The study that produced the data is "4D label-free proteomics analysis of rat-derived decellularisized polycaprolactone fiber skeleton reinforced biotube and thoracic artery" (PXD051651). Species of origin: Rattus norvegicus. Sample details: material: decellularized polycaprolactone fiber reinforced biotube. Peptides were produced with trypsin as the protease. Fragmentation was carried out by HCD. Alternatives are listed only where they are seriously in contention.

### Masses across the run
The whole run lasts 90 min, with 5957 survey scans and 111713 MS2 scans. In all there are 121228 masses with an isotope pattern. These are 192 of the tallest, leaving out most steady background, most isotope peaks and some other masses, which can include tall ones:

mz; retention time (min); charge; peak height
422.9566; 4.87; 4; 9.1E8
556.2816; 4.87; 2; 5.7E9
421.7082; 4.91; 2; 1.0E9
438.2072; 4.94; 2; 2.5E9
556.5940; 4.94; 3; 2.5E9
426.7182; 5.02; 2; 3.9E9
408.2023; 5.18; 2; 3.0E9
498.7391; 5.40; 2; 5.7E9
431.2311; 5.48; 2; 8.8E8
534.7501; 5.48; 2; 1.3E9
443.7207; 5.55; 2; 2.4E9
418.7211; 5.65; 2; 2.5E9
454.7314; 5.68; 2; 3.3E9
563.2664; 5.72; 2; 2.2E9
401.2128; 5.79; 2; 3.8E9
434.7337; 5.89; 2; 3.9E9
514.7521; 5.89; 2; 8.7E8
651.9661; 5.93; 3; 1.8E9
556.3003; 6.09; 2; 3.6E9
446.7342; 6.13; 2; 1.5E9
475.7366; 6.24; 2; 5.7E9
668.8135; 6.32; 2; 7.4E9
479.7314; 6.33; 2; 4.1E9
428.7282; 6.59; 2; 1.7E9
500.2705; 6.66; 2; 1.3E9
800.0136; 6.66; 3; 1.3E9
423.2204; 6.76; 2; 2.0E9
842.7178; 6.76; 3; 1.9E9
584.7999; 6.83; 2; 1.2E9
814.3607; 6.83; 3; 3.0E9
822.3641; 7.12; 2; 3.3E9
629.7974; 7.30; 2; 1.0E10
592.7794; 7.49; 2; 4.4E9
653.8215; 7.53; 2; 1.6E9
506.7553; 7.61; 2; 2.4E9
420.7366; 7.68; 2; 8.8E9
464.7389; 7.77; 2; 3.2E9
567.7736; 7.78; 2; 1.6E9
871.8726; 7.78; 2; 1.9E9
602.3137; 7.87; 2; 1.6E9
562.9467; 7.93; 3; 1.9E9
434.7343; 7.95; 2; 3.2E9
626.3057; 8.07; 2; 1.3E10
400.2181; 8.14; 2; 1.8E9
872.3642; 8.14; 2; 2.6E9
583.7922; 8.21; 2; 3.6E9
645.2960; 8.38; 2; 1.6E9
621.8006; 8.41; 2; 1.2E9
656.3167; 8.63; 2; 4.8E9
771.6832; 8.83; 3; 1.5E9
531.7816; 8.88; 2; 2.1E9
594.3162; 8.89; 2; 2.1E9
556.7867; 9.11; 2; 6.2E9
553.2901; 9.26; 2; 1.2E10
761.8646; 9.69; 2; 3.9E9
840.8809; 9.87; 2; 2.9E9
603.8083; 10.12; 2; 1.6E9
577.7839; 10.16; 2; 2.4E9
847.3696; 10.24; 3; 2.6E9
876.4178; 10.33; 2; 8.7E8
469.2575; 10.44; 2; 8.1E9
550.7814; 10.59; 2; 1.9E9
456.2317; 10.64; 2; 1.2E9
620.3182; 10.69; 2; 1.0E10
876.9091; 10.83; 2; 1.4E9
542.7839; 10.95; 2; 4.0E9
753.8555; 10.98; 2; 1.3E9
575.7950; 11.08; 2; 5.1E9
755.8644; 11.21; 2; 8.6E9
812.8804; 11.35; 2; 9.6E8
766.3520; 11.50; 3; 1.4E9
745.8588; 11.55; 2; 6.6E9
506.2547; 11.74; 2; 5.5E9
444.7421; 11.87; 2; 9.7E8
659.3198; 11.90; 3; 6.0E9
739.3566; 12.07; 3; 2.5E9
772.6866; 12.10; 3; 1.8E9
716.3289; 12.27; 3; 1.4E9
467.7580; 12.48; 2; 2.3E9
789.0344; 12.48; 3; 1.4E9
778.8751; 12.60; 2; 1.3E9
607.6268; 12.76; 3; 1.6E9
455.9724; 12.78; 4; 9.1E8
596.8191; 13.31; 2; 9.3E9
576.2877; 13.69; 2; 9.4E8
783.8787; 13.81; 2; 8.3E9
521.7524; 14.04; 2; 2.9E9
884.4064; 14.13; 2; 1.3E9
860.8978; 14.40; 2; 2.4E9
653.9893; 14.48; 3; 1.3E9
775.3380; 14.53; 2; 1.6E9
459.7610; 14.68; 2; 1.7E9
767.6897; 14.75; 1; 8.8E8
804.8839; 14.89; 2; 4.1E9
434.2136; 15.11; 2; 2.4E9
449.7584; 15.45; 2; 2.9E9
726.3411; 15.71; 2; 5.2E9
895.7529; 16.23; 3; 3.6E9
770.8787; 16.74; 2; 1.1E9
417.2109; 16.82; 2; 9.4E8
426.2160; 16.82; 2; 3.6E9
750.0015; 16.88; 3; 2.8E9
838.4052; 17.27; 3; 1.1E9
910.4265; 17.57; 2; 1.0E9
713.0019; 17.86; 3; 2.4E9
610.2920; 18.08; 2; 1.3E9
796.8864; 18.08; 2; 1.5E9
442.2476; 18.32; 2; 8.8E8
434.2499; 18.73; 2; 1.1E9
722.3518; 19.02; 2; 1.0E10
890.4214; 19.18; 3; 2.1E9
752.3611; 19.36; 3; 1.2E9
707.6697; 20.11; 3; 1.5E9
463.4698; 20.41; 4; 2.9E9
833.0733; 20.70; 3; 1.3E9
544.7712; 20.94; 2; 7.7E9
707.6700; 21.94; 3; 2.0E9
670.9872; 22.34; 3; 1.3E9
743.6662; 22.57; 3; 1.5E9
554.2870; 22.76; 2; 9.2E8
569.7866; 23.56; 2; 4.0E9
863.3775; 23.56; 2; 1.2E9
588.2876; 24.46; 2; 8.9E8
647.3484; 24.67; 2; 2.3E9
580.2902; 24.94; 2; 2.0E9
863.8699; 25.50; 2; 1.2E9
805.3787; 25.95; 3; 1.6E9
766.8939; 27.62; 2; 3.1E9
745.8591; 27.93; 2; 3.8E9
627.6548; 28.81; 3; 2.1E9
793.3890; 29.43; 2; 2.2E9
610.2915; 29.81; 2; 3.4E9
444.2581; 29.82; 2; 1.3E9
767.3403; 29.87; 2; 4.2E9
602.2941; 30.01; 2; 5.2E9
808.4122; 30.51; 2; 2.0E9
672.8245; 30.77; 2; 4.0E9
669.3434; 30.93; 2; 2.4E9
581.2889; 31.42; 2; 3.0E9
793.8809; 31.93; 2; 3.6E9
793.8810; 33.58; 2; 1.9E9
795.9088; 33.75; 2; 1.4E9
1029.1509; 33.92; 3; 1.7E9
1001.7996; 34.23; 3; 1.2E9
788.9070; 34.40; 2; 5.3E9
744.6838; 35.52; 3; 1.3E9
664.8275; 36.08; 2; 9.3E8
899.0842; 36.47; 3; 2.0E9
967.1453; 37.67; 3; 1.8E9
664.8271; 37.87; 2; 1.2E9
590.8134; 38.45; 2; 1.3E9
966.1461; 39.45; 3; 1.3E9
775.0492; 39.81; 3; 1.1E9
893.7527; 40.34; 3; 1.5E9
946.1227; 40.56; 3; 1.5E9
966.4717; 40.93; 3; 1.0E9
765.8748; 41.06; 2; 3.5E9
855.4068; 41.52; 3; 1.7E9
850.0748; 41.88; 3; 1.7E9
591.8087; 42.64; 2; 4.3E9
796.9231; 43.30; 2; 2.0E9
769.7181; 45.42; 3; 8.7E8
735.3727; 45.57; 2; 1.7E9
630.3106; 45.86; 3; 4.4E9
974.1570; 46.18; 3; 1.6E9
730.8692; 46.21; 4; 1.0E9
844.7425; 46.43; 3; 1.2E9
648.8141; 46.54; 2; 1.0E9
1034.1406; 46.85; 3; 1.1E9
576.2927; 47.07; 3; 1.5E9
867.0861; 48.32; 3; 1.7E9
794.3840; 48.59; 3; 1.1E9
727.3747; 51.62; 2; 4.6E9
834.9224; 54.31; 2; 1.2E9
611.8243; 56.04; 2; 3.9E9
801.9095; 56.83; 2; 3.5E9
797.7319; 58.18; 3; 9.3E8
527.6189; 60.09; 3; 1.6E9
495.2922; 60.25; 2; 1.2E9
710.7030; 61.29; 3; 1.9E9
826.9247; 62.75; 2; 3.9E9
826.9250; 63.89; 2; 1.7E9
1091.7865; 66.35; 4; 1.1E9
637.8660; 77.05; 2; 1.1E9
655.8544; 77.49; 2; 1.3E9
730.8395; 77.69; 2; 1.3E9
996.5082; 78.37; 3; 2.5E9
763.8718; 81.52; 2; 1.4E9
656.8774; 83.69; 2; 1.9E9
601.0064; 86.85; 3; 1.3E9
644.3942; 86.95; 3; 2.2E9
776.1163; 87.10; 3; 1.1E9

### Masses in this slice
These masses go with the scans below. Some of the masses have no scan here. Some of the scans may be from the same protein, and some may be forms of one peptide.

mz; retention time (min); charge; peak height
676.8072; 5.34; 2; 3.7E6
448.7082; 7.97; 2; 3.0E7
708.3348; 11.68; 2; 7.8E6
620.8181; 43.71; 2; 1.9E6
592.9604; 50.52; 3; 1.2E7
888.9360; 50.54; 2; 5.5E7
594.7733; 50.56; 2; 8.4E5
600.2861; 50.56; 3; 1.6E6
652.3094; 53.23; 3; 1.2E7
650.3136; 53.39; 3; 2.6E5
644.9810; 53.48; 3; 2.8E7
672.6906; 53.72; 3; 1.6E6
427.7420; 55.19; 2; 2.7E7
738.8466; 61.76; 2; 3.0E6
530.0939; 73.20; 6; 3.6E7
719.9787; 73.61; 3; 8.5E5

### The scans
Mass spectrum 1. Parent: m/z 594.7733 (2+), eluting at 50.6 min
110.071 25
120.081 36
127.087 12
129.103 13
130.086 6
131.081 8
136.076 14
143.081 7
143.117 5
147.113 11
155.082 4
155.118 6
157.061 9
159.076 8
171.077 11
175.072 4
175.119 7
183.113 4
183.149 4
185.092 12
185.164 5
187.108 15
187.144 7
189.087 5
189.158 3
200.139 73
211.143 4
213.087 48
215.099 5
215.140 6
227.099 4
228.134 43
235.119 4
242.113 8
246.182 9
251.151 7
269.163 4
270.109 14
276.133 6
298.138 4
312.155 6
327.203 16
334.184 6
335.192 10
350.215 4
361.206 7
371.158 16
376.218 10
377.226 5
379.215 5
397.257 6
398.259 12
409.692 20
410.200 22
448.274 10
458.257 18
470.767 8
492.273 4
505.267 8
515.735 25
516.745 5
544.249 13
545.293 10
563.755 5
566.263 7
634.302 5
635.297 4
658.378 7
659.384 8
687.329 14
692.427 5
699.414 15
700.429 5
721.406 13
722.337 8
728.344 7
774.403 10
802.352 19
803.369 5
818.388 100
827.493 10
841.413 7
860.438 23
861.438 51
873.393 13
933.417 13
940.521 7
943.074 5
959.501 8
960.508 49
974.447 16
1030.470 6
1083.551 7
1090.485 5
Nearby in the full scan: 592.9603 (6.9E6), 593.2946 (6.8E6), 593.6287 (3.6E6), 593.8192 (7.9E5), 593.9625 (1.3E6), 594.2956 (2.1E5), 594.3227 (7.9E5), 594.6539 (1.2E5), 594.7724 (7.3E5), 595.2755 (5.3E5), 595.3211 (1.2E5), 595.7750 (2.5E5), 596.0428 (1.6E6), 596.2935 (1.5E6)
Peaks accounted for:
129.103	y_1-18
130.086	y_1-17
131.081	a_2
147.113	y_1
159.076	b_2
228.134	a_3
270.109	int GPD
371.158	b_4
376.218	y_4
409.692	y_8^2
505.267	y_5
515.735	y_10^2
544.249	y_11^2
634.302	y_6
818.388	y_8
933.417	y_9
1030.470	y_10
Candidates, best first: {"TGPDPSEEAGTK": "99%"}
Source protein: Protein-glutamine gamma-glutamyltransferase 2 (Tgm2, Q9WVJ6)

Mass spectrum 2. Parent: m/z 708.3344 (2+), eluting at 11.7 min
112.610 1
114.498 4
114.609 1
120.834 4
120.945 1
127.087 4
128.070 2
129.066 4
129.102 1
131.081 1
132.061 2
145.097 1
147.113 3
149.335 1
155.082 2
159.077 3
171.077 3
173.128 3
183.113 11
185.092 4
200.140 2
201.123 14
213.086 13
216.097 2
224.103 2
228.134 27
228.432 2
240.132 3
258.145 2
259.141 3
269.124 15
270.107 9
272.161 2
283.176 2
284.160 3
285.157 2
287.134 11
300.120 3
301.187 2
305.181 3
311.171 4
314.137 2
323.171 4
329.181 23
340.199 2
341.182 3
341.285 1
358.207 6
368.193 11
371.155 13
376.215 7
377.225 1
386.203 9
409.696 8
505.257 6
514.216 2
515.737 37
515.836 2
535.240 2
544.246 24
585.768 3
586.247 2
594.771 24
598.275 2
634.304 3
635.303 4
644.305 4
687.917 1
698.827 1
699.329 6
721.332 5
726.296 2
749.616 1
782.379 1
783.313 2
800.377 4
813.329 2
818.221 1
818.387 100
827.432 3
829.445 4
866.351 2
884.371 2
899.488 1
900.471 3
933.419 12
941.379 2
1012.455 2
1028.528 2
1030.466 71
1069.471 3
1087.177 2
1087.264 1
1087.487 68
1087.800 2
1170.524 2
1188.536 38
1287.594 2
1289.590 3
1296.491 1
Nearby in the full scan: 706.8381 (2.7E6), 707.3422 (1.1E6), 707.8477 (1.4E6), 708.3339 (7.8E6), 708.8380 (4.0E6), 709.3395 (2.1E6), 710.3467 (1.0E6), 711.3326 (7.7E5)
Against scan 1, this peptide measures about 227.12 Da heavier. The peaks in common include scan 1's y_5, y_6, y_8, y_8^2, y_9, y_10, y_10^2 and y_11^2. Moved by the same mass: that scan's b_2 to 386.203 (b_5 here), b_4 to 598.275 (b_7 here).
Peaks accounted for:
127.087	int GP-28
129.066	b_2
129.102	y_1-18
131.081	int TG-28
147.113	y_1
155.082	int GP
159.077	int TG
173.128	int VT-28
183.113	int VT-18
185.092	int PS
200.140	a_3
201.123	int VT
213.086	int PD
228.134	b_3
240.132	int VTG-18
258.145	int VTG
270.107	int GPD
272.161	int AVT
300.120	int DPS
301.187	a_4
305.181	y_3
311.171	b_4-18
329.181	b_4
358.207	y_4-18
368.193	b_5-18
371.155	int TGPD
376.215	y_4
386.203	b_5
409.696	y_8^2
505.257	y_5
514.216	int PSEEA
515.737	y_10^2
535.240	y_11-18^2
544.246	y_11^2
585.768	y_12-18^2
594.771	y_12^2
598.275	b_7
634.304	y_6
635.303	y_13-18^2
644.305	y_13^2
699.329	precursor-18^2
721.332	y_7
800.377	y_8-18
818.387	y_8
933.419	y_9
1012.455	y_10-18
1030.466	y_10
1069.471	y_11-18
1087.487	y_11
1170.524	y_12-18
1188.536	y_12
1287.594	y_13
Candidates, best first: {"GAVTGPDPSEEAGTK": "99%"}
Source protein: Protein-glutamine gamma-glutamyltransferase 2 (Tgm2, Q9WVJ6)

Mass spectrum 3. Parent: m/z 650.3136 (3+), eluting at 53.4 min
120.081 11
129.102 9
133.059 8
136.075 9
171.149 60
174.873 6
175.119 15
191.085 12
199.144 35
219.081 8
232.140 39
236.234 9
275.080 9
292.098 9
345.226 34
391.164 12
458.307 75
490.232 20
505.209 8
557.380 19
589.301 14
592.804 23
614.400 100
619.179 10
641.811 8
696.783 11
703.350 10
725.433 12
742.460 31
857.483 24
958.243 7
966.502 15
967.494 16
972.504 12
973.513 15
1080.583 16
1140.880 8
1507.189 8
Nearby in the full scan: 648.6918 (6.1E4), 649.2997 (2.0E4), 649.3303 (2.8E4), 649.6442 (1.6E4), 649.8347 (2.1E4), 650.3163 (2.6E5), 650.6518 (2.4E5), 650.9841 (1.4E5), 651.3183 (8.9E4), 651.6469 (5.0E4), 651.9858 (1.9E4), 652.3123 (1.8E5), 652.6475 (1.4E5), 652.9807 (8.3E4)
Peaks accounted for:
171.149	a_2
175.119	y_1
199.144	b_2
232.140	y_2
275.080	int NC[+57.0215]
292.098	int SGM[+15.9949]
345.226	y_3
391.164	int VSGM[+15.9949]
458.307	y_4
490.232	b_5
557.380	y_5
589.301	b_6
614.400	y_6
703.350	b_7
725.433	y_7-17
742.460	y_7
857.483	y_8
972.504	y_9
Candidates, best first: {"VVSGM[+15.9949]VNC[+57.0215]NDDQGVLLGR": "99%"}
Source protein: Protein-glutamine gamma-glutamyltransferase 2 (Tgm2, Q9WVJ6)

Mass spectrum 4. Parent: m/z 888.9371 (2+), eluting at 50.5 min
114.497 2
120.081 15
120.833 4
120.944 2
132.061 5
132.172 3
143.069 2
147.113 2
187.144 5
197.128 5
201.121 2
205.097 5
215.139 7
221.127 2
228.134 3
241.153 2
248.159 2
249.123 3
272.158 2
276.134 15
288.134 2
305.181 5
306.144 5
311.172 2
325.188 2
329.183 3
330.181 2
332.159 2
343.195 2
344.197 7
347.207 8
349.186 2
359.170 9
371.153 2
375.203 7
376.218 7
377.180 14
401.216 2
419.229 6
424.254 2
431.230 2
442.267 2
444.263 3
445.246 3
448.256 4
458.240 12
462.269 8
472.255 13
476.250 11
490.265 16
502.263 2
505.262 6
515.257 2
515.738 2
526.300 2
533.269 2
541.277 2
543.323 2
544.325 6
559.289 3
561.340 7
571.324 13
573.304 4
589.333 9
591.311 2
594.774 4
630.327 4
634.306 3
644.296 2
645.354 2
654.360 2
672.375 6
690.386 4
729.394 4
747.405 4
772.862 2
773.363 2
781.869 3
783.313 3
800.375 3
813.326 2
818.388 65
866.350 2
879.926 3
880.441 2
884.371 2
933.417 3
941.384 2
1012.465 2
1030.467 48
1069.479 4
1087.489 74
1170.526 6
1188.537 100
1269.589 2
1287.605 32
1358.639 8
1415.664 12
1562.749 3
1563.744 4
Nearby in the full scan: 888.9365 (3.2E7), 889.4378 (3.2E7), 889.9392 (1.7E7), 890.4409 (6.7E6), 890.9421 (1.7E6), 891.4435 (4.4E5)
Relative to scan 2, the neutral mass is about 361.21 Da heavier. Recurring here: scan 2's y_8, y_9, y_10, y_10^2, y_11, y_12, y_12^2 and y_13. Shifted by that mass: that scan's b_2 to 490.265 (b_5 here), b_3 to 589.333 (b_6 here), b_4 to 690.386 (b_7 here), b_5 to 747.405 (b_8 here).
Peaks accounted for:
120.081	imm(F)
147.113	y_1
187.144	a_2
197.128	b_2-18
201.121	int VT
205.097	int FG
215.139	b_2
221.127	int TF-28
228.134	int GAV
248.159	y_2
249.123	int TF
272.158	int AVT
276.134	int FGA
288.134	int TFG-18
305.181	y_3
306.144	int TFG
329.183	int GAVT
344.197	b_3-18
371.153	int TGPD
375.203	int FGAV
376.218	y_4
377.180	int TFGA
401.216	b_4-18
419.229	b_4
462.269	a_5
472.255	b_5-18
490.265	b_5
505.262	y_5
515.738	y_10^2
561.340	a_6
571.324	b_6-18
589.333	b_6
594.774	y_12^2
634.306	y_6
672.375	b_7-18
690.386	b_7
729.394	b_8-18
747.405	b_8
772.862	y_16-18^2
773.363	y_16-17^2
781.869	y_16^2
800.375	y_8-18
818.388	y_8
879.926	precursor-18^2
933.417	y_9
1012.465	y_10-18
1030.467	y_10
1069.479	y_11-18
1087.489	y_11
1170.526	y_12-18
1188.537	y_12
1269.589	y_13-18
1287.605	y_13
1358.639	y_14
1415.664	y_15
1562.749	y_16
1563.744	y_16 iso1
Candidates, best first: {"LTFGAVTGPDPSEEAGTK": "99%"}
Source protein: Protein-glutamine gamma-glutamyltransferase 2 (Tgm2, Q9WVJ6)

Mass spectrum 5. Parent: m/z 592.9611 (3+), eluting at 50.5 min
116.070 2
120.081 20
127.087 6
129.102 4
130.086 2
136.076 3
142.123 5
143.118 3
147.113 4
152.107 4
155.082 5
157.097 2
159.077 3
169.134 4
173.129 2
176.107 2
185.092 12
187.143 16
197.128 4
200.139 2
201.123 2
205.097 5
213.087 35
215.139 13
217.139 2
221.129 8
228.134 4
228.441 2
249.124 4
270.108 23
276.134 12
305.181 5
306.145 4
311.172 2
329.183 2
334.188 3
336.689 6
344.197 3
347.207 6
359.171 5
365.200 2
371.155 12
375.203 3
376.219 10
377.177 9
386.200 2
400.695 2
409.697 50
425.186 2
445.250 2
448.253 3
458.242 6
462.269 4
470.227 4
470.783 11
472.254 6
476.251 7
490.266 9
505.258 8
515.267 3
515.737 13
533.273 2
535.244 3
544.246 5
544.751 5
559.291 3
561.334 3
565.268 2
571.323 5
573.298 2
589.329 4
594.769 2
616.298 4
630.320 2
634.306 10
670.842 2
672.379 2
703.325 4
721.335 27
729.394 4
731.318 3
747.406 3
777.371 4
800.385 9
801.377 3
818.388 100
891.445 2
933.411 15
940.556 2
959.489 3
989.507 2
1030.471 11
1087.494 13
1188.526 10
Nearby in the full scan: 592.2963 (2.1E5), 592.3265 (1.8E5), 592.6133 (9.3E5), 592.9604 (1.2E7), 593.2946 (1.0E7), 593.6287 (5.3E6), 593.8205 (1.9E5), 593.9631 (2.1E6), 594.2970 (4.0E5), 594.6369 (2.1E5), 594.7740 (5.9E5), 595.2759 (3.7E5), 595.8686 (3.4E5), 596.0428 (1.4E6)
Same neutral mass as scan 4, at another charge and at about the same time. Recurring here: scan 4's y_6, y_8, y_9, y_10, y_10^2, y_11, y_12 and y_12^2.
Peaks accounted for:
116.070	y_2-17^2
120.081	imm(F)
127.087	int GP-28
129.102	y_1-18
130.086	y_1-17
147.113	y_1
155.082	int GP
157.097	int PS-28
159.077	int TG
173.129	int VT-28
185.092	int PS
187.143	a_2
197.128	b_2-18
201.123	int VT
205.097	int FG
213.087	int PD
215.139	b_2
221.129	int TF-28
228.134	int GAV
249.124	int TF
270.108	int GPD
276.134	int FGA
305.181	y_3
306.145	int TFG
329.183	int GAVT
344.197	b_3-18
371.155	int TGPD
375.203	int FGAV
376.219	y_4
400.695	y_8-18^2
409.697	y_8^2
462.269	a_5
472.254	b_5-18
490.266	b_5
505.258	y_5
515.737	y_10^2
535.244	y_11-18^2
544.246	y_11^2
544.751	y_11^2 iso1
571.323	b_6-18
589.329	b_6
594.769	y_12^2
616.298	y_6-18
634.306	y_6
672.379	b_7-18
703.325	y_7-18
721.335	y_7
729.394	b_8-18
747.406	b_8
800.385	y_8-18
801.377	y_8-17
818.388	y_8
933.411	y_9
959.489	b_10
1030.471	y_10
1087.494	y_11
1188.526	y_12
Candidates, best first: {"LTFGAVTGPDPSEEAGTK": "99%"}
Source protein: Protein-glutamine gamma-glutamyltransferase 2 (Tgm2, Q9WVJ6)

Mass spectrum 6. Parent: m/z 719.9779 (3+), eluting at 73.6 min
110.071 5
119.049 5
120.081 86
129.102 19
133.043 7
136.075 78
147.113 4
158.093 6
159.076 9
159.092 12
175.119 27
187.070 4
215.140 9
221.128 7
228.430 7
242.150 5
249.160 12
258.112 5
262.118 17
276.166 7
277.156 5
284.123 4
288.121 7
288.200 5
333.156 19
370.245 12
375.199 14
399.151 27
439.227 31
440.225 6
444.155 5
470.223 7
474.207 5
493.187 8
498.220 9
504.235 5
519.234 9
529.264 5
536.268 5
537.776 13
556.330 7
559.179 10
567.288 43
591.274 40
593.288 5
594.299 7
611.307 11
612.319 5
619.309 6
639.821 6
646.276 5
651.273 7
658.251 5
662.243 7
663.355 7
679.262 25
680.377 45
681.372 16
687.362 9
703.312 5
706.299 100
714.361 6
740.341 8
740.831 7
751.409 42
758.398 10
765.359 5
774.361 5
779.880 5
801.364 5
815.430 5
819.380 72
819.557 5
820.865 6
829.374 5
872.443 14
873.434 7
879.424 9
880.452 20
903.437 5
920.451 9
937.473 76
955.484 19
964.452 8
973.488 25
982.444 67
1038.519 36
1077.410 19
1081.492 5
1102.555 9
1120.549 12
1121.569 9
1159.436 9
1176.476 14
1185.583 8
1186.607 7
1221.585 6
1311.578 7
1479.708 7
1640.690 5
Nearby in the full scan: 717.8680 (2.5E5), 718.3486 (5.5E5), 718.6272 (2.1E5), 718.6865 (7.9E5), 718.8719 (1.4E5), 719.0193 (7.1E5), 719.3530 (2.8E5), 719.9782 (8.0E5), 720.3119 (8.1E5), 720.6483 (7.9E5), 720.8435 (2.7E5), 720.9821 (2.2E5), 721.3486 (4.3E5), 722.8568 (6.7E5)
Peaks accounted for:
120.081	imm(F)
133.043	imm(C(cam))
136.075	imm(Y)
158.093	y_1-17
159.076	int AD-28
159.092	imm(W)
175.119	y_1
187.070	int AD
249.160	int YL-28
262.118	b_2
277.156	int YL
284.123	int PAD
288.121	int SEA
333.156	b_3
375.199	y_3
399.151	int PADD
444.155	int C[+57.0215]PAD
498.220	int PADDV
504.235	y_4
519.234	b_4
591.274	y_5
651.273	a_5
662.243	b_5-17
679.262	b_5
706.299	y_6
740.341	y_13^2
801.364	y_7-18
819.380	y_7
982.444	y_8
1077.410	b_9
1159.436	b_10-17
1176.476	b_10
1311.578	y_11
Candidates, best first: {"FNAWC[+57.0215]PADDVYLDSEAER": "99%"}
Source protein: Protein-glutamine gamma-glutamyltransferase 2 (Tgm2, Q9WVJ6)

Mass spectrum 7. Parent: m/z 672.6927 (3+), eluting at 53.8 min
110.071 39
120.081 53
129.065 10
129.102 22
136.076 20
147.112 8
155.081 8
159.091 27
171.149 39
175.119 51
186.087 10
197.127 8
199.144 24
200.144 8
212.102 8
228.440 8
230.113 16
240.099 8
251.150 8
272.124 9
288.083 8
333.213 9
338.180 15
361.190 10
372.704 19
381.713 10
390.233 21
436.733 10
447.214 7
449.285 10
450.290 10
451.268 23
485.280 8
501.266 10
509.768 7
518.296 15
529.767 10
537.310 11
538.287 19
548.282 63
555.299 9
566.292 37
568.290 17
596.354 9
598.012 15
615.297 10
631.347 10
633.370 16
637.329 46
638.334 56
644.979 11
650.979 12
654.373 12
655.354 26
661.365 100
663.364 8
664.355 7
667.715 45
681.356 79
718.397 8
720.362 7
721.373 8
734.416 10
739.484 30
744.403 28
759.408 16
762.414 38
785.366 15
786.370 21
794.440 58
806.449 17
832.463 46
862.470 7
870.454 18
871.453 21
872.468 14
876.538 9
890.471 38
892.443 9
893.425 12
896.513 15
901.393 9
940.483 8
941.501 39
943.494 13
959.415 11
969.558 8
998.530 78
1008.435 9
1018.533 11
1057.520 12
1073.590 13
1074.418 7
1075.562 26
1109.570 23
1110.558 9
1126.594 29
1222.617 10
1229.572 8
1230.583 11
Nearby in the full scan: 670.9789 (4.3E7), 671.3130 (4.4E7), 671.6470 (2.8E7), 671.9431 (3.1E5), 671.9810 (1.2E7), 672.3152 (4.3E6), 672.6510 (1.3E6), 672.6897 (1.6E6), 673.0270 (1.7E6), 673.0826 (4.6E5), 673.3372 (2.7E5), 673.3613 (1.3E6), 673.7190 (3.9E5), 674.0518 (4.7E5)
Peaks accounted for:
120.081	imm(F)
129.102	y_1-18
136.076	imm(Y)
147.112	y_1
186.087	int QG
212.102	int TQ-18
230.113	int TQ
333.213	y_3
372.704	b_6-18^2
381.713	b_6^2
390.233	y_4
436.733	b_7-18^2
501.266	y_5-17
509.768	b_8^2
518.296	y_5
529.767	b_9-17^2
538.287	b_9^2
548.282	b_4
633.370	a_5
661.365	b_5
681.356	y_6
734.416	a_6
744.403	b_6-18
762.414	b_6
794.440	y_7
872.468	b_7-18
890.471	b_7
941.501	y_8
998.530	y_9
1018.533	b_8
1075.562	b_9
1109.570	y_10-17
1126.594	y_10
1222.617	b_10
Candidates, best first: {"REYVLTQQGFIYQGSVK": "99%"}
Source protein: Protein-glutamine gamma-glutamyltransferase 2 (Tgm2, Q9WVJ6)

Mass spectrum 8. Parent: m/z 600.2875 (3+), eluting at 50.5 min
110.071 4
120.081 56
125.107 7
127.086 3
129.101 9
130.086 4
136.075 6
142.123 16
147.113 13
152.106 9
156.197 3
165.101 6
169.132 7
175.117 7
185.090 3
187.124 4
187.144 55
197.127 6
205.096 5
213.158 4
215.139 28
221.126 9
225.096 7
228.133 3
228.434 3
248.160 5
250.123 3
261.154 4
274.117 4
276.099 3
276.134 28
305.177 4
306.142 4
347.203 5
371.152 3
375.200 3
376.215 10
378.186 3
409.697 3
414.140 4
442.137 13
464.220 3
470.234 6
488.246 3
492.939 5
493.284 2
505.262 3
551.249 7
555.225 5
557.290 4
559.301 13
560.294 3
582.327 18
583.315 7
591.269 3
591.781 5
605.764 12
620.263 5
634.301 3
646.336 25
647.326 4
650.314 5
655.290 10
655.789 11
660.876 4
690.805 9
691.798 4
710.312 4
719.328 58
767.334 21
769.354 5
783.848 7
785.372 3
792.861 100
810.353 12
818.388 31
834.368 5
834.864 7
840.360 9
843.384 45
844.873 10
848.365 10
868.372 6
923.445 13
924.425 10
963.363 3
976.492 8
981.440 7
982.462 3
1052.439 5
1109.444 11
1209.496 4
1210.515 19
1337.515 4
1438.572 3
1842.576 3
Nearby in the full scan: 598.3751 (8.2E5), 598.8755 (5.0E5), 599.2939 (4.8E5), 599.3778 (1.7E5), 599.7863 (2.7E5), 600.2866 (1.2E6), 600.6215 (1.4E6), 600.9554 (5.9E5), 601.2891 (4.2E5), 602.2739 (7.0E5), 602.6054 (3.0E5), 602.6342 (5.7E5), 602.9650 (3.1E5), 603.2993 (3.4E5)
Compared with scan 5, this peptide measures about 21.98 Da heavier. The peaks in common include that scan's b_2, y_1, y_3, y_4, y_5, y_6, y_8 and y_8^2. Shifted by that mass, divided by the ion's charge: that scan's y_10 to 1052.439, y_12 to 1210.515, y_12^2 to 605.764.
Peaks accounted for:
120.081	imm(F)
129.101	y_1-18
130.086	y_1-17
147.113	y_1
185.090	int PS
187.144	a_2
197.127	b_2-18
205.096	int FG
215.139	b_2
228.133	int GAV
248.160	y_2
276.134	int FGA
305.177	y_3
306.142	int TFG
375.200	int FGAV
376.215	y_4
409.697	y_8^2
505.262	y_5
605.764	y_12^2
634.301	y_6
655.290	y_13^2
655.789	y_13^2 iso1
690.805	y_14^2
710.312	y_15-18^2
719.328	y_15^2
783.848	y_16-18^2
792.861	y_16^2
818.388	y_8
834.368	y_17-18^2
834.864	y_17-17^2
843.384	y_17^2
1052.439	y_10
1210.515	y_12
Candidates, best first: {"LTFGAVTGPDPSEEAGTK, carrying a sodium ion in place of a proton (+21.982 Da) at an undetermined site": "90%"}
Source protein: Protein-glutamine gamma-glutamyltransferase 2 (Tgm2, Q9WVJ6)

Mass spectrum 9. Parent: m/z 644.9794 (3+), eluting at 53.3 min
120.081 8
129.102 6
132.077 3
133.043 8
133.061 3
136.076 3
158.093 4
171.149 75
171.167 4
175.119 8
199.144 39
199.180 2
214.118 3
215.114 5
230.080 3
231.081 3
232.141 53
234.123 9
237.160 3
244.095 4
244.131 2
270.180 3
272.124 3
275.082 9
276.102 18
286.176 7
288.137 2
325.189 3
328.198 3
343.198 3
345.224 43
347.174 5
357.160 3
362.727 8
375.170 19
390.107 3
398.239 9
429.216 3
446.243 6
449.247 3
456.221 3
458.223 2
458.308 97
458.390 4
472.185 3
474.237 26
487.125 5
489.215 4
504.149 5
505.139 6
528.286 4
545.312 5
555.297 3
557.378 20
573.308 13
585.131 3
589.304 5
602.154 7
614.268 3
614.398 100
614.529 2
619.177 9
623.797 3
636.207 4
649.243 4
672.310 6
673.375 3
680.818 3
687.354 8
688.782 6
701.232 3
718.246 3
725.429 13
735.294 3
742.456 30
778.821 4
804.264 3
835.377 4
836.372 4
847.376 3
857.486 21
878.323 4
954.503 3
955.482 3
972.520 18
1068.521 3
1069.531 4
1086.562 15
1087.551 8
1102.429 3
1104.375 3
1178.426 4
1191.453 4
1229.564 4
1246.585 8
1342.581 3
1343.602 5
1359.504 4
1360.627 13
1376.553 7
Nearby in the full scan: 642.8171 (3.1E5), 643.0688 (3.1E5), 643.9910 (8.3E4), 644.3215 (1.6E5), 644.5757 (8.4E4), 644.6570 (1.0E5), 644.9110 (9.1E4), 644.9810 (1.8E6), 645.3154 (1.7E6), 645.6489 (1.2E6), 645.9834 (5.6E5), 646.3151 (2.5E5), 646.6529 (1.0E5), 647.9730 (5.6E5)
Against scan 3, this peptide measures about 16.00 Da lighter. Recurring here: scan 3's y_2, y_3, y_4, y_5, y_6, y_7, y_8 and y_9. Moved by the same mass: that scan's b_5 to 474.237, b_6 to 573.308, b_7 to 687.354.
Peaks accounted for:
133.043	imm(C(cam))
158.093	y_1-17
171.149	a_2
175.119	y_1
199.144	b_2
214.118	int VN
215.114	y_2-17
232.141	y_2
244.095	int DQ
244.131	int VSG
270.180	int GVL
275.082	int NC[+57.0215]
276.102	int SGM
286.176	b_3
288.137	int GMV
325.189	b_4-18
328.198	y_3-17
343.198	b_4
345.224	y_3
375.170	int VSGM
390.107	int C[+57.0215]ND
398.239	int QGVL
446.243	a_5
458.308	y_4
474.237	b_5
504.149	int NC[+57.0215]ND
505.139	int C[+57.0215]NDD
545.312	a_6
555.297	b_6-18
557.378	y_5
573.308	b_6
614.398	y_6
623.797	y_11^2
672.310	y_12-17^2
680.818	y_12^2
687.354	b_7
725.429	y_7-17
742.456	y_7
847.376	b_8
857.486	y_8
954.503	y_9-18
955.482	y_9-17
972.520	y_9
1069.531	y_10-17
1086.562	y_10
1229.564	y_11-17
1246.585	y_11
1343.602	y_12-17
1360.627	y_12
1376.553	b_13
Candidates, best first: {"VVSGMVNC[+57.0215]NDDQGVLLGR": "99%"}
Source protein: Protein-glutamine gamma-glutamyltransferase 2 (Tgm2, Q9WVJ6)

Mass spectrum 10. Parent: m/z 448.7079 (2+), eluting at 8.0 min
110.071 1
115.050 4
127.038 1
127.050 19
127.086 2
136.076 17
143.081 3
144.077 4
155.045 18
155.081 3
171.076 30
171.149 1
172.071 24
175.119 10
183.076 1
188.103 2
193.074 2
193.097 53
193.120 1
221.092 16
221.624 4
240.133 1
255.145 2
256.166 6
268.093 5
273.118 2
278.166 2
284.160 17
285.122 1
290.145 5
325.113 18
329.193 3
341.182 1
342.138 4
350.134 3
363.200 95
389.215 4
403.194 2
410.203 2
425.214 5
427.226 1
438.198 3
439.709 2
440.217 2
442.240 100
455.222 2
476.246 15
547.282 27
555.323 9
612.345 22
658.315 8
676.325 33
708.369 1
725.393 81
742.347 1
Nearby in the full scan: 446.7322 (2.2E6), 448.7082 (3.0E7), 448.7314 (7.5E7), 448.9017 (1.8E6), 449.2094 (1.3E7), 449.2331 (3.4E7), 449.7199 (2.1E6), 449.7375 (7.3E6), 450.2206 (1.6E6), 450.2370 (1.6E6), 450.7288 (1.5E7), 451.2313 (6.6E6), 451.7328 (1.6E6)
Peaks accounted for:
136.076	imm(Y)
175.119	y_1
193.097	a_2
221.092	b_2
273.118	y_2-17
290.145	y_2
350.134	b_3
389.215	y_3
476.246	y_4
547.282	y_5
658.315	y_6-18
676.325	y_6
Candidates, best first: {"GYEASVDR": "99%"}
Source protein: Protein-glutamine gamma-glutamyltransferase 2 (Tgm2, Q9WVJ6)

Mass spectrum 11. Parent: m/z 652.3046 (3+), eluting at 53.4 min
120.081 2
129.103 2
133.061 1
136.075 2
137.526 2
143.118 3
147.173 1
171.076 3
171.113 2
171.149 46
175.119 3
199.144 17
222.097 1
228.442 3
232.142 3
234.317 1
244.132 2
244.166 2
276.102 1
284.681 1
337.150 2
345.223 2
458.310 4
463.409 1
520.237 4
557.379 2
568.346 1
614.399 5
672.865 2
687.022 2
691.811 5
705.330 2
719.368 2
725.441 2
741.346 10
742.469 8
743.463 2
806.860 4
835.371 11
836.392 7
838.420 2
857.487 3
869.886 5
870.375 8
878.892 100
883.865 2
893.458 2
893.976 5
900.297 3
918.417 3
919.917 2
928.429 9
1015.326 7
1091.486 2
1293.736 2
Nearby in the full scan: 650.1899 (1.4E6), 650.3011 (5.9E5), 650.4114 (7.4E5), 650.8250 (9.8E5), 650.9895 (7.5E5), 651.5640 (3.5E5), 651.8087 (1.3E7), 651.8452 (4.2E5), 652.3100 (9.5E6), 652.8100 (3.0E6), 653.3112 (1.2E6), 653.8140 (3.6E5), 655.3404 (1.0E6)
Against scan 9, this peptide measures about 21.98 Da heavier. Recurring here: that scan's y_1, y_2, y_3, y_4, y_5, y_6, y_7 and y_8. Shifted by that mass, divided by the ion's charge: that scan's y_12^2 to 691.811.
Peaks accounted for:
143.118	int LG-28
171.113	int LG
171.149	a_2
175.119	y_1
199.144	b_2
232.142	y_2
244.132	int VSG
276.102	int SGM
345.223	y_3
458.310	y_4
557.379	y_5
614.399	y_6
691.811	y_12^2
725.441	y_7-17
741.346	y_13^2
742.469	y_7
806.860	y_14^2
835.371	y_15^2
857.487	y_8
869.886	y_16-18^2
870.375	y_16-17^2
878.892	y_16^2
919.917	y_17-17^2
928.429	y_17^2
Candidates, best first: {"VVSGMVNC[+57.0215]NDDQGVLLGR with a sodium ion in place of a proton (+21.982 Da) (unlocalised)": "90%"}
Source protein: Protein-glutamine gamma-glutamyltransferase 2 (Tgm2, Q9WVJ6)

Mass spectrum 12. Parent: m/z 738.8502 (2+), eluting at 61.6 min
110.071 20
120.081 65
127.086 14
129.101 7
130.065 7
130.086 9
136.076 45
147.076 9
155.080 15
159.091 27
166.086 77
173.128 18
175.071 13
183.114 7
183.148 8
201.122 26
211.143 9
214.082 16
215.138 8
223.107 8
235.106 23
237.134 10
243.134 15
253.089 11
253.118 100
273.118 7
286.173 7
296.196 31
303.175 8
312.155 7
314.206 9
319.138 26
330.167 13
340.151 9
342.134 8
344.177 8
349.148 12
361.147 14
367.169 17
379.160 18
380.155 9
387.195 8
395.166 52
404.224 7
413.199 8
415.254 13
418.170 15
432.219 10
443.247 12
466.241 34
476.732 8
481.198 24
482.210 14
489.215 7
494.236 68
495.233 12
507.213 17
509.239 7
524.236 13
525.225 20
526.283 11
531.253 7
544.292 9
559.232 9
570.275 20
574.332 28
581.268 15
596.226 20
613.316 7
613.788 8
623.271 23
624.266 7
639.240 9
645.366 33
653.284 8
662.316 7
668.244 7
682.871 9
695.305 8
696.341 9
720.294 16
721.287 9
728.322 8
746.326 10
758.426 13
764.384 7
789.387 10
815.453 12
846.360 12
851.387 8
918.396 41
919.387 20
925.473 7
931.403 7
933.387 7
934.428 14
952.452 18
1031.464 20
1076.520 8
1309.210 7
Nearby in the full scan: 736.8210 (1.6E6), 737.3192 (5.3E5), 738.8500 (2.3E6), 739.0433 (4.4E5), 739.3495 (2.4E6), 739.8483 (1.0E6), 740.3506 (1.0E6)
Peaks accounted for:
120.081	imm(F)
136.076	imm(Y)
166.086	y_1
173.128	a_2
183.114	b_2-18
201.122	b_2
235.106	y_2-18
253.118	y_2
273.118	int QGS
296.196	b_3-18
314.206	b_3
340.151	y_3
344.177	int LET
349.148	int GYQ
379.160	y_4-18
415.254	a_4
443.247	b_4
507.213	y_5-18
525.225	y_5
526.283	b_5-18
544.292	b_5
613.316	b_6-18
789.387	b_8
846.360	y_8
933.387	y_9
934.428	b_9-18
952.452	b_9
Candidates, best first: {"LSLETSTGYQGSSF": "90%"}
Source protein: Protein-glutamine gamma-glutamyltransferase 2 (Tgm2, Q9WVJ6)

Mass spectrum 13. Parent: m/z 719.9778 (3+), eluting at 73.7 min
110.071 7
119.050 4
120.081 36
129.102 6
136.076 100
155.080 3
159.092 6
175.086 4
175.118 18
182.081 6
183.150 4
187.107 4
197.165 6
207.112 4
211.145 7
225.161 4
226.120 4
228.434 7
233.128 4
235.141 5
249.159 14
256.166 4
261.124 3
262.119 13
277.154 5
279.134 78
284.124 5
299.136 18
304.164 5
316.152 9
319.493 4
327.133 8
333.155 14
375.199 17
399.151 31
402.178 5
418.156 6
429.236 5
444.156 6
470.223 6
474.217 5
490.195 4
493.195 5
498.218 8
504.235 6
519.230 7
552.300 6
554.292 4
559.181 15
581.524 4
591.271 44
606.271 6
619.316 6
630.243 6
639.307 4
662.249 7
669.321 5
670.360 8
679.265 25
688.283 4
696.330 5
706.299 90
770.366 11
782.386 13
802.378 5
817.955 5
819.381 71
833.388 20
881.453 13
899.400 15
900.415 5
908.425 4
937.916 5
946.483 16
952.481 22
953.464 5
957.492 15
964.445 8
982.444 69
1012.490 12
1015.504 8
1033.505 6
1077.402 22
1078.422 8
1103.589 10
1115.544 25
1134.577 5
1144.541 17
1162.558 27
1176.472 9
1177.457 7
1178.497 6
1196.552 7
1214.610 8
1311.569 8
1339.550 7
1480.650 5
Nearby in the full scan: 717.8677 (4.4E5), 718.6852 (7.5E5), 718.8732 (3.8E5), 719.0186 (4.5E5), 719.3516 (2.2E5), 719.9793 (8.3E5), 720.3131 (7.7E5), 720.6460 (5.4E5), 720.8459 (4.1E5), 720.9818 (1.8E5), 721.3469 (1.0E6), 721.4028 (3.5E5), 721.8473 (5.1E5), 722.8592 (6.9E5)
Same precursor as scan 6 and at about the same time. The peaks in common include that scan's y_1, y_3, y_4, y_5, y_6, y_7, y_8 and y_11.
Peaks accounted for:
120.081	imm(F)
136.076	imm(Y)
159.092	imm(W)
175.118	y_1
249.159	int YL-28
262.119	b_2
277.154	int YL
284.124	int PAD
304.164	y_2
316.152	int LDS
333.155	b_3
375.199	y_3
399.151	int PADD
418.156	int AWC[+57.0215]
444.156	int C[+57.0215]PAD
493.195	int DDVY
498.218	int PADDV
504.235	y_4
519.230	b_4
591.271	y_5
679.265	b_5
688.283	y_6-18
706.299	y_6
819.381	y_7
964.445	y_8-18
982.444	y_8
1077.402	b_9
1176.472	b_10
1196.552	y_10
1311.569	y_11
1339.550	b_11
Candidates, best first: {"FNAWC[+57.0215]PADDVYLDSEAER": "99%"}
Source protein: Protein-glutamine gamma-glutamyltransferase 2 (Tgm2, Q9WVJ6)

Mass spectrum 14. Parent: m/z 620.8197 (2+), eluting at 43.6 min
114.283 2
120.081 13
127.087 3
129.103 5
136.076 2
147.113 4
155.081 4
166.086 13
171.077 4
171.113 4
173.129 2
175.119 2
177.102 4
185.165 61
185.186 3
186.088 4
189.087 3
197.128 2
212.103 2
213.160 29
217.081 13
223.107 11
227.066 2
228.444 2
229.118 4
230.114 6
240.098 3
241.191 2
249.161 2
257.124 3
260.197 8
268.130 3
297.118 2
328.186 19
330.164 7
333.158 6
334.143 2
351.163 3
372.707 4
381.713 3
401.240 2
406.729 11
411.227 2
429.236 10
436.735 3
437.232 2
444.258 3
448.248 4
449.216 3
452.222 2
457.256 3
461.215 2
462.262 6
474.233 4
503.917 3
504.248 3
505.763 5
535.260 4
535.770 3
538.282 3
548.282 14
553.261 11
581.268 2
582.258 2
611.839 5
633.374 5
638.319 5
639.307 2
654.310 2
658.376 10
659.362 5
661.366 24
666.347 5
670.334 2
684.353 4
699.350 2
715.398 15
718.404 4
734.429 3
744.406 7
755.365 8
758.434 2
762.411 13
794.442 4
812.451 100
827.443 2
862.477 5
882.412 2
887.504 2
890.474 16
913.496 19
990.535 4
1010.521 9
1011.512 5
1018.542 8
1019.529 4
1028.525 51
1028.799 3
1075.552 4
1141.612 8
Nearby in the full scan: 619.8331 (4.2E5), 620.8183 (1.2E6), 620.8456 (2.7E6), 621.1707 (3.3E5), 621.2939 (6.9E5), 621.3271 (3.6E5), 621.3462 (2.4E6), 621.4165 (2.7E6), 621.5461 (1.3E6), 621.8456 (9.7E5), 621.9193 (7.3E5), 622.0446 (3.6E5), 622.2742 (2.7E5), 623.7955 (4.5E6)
Relative to scan 7, this peptide measures about 775.43 Da lighter. Shared peaks include that scan's b_4, b_5, b_6, b_6^2, b_7, b_8, b_9 and b_9^2. Shifted by that mass: scan 7's y_10 to 351.163 (y_3 here).
Peaks accounted for:
120.081	imm(F)
136.076	imm(Y)
166.086	y_1
223.107	y_2
333.158	y_3-18
334.143	y_3-17
351.163	y_3
372.707	b_6-18^2
381.713	b_6^2
436.735	b_7-18^2
437.232	b_7-17^2
449.216	b_3
461.215	y_4-18
538.282	b_9^2
548.282	b_4
633.374	a_5
661.366	b_5
744.406	b_6-18
762.411	b_6
862.477	a_7
890.474	b_7
990.535	a_8
1018.542	b_8
1075.552	b_9
Candidates, best first: {"REYVLTQQGF": "99%"}
Source protein: Protein-glutamine gamma-glutamyltransferase 2 (Tgm2, Q9WVJ6)

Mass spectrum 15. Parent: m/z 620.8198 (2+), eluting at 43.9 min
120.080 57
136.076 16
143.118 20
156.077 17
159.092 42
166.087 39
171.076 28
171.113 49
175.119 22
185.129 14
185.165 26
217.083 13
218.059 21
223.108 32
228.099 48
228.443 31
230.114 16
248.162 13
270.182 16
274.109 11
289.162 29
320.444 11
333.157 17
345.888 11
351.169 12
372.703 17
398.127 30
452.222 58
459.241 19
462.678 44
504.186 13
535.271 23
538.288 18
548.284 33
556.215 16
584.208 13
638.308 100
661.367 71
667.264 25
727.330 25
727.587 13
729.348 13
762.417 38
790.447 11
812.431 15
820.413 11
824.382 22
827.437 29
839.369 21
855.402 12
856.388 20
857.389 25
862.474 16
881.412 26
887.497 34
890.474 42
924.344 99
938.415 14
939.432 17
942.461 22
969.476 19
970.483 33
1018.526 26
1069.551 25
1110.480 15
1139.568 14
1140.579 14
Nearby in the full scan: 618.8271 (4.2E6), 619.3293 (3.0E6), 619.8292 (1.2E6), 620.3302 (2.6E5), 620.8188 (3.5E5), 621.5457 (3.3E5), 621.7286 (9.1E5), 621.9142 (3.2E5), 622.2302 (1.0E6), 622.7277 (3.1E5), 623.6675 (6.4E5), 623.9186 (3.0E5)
The same precursor as scan 14 and at about the same time. The peaks in common include scan 14's b_5, b_6, b_7, b_8, b_9^2, y_1, y_2 and y_3.
Peaks accounted for:
120.080	imm(F)
136.076	imm(Y)
166.087	y_1
223.108	y_2
333.157	y_3-18
351.169	y_3
372.703	b_6-18^2
538.288	b_9^2
548.284	b_4
661.367	b_5
762.417	b_6
862.474	a_7
890.474	b_7
1018.526	b_8
Candidates, best first: {"REYVLTQQGF": "99%"}
Source protein: Protein-glutamine gamma-glutamyltransferase 2 (Tgm2, Q9WVJ6)

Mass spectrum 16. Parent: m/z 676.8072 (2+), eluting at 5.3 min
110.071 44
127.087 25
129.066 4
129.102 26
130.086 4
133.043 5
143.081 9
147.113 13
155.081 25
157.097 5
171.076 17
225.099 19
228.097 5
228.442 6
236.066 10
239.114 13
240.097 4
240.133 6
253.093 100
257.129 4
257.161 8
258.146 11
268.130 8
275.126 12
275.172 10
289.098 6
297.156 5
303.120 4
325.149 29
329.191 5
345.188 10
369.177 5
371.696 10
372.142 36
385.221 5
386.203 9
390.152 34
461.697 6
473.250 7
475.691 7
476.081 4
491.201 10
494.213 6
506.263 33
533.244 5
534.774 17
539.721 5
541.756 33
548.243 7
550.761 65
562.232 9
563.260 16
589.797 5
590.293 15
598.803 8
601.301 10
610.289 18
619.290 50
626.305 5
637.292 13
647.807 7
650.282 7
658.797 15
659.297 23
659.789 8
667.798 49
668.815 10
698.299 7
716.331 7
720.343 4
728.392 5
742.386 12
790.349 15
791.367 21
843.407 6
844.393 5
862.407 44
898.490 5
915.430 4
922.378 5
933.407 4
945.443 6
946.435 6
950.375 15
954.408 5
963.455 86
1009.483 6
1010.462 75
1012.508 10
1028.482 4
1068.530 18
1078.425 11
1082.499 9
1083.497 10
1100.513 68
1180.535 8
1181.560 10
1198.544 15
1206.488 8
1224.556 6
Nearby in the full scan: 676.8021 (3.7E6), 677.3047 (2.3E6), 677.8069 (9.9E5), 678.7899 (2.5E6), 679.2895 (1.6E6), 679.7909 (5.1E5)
Peaks accounted for:
110.071	imm(H)
129.102	y_1-18
130.086	y_1-17
133.043	imm(C(cam))
147.113	y_1
225.099	a_2
239.114	int HT
253.093	b_2
257.161	y_2-18
258.146	y_2-17
275.126	int HH
275.172	y_2
289.098	int C[+57.0215]Q
372.142	b_3-18
385.221	y_3-18
386.203	y_3-17
390.152	b_3
475.691	b_8^2
491.201	b_4
539.721	b_9^2
541.756	y_9-18^2
550.761	y_9^2
562.232	b_5
563.260	y_4
610.289	y_10-18^2
619.290	y_10^2
667.798	precursor-18^2
790.349	b_7
791.367	y_6
844.393	y_7-18
862.407	y_7
922.378	a_8
945.443	y_8-18
946.435	y_8-17
950.375	b_8
963.455	y_8
1078.425	b_9
1082.499	y_9-18
1083.497	y_9-17
1100.513	y_9
1206.488	b_10
Candidates, best first: {"DHHTADLC[+57.0215]QQK": "99%"}
Source protein: Protein-glutamine gamma-glutamyltransferase 2 (Tgm2, Q9WVJ6)

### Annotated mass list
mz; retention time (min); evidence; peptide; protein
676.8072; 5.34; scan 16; DHHTADLC[+57.0215]QQK; Tgm2
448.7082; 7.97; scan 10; GYEASVDR; Tgm2
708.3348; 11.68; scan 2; GAVTGPDPSEEAGTK; Tgm2
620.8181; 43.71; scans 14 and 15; REYVLTQQGF; Tgm2
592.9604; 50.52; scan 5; LTFGAVTGPDPSEEAGTK; Tgm2
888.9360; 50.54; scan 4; LTFGAVTGPDPSEEAGTK; Tgm2
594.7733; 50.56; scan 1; TGPDPSEEAGTK; Tgm2
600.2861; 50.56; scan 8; LTFGAVTGPDPSEEAGTK and a sodium ion in place of a proton (+21.982 Da), position not fixed by the fragments; Tgm2
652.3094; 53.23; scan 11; VVSGMVNC[+57.0215]NDDQGVLLGR, carrying a sodium ion in place of a proton (+21.982 Da) at an undetermined site; Tgm2
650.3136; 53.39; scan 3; VVSGM[+15.9949]VNC[+57.0215]NDDQGVLLGR; Tgm2
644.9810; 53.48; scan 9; VVSGMVNC[+57.0215]NDDQGVLLGR; Tgm2
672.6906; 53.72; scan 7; REYVLTQQGFIYQGSVK; Tgm2
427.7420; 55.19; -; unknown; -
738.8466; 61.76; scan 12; LSLETSTGYQGSSF; Tgm2
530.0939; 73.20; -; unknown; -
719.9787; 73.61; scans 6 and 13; FNAWC[+57.0215]PADDVYLDSEAER; Tgm2

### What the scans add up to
- Scans 1, 2, 3, 4, 5, 6, 7, 8, 9, 10, 11, 12, 13, 14, 15 and 16: 10 peptides of Protein-glutamine gamma-glutamyltransferase 2 (Tgm2, Q9WVJ6). These scans cover residues 20-30, 49-74, 117-130, 139-173 and 223-240 of its 686 residues.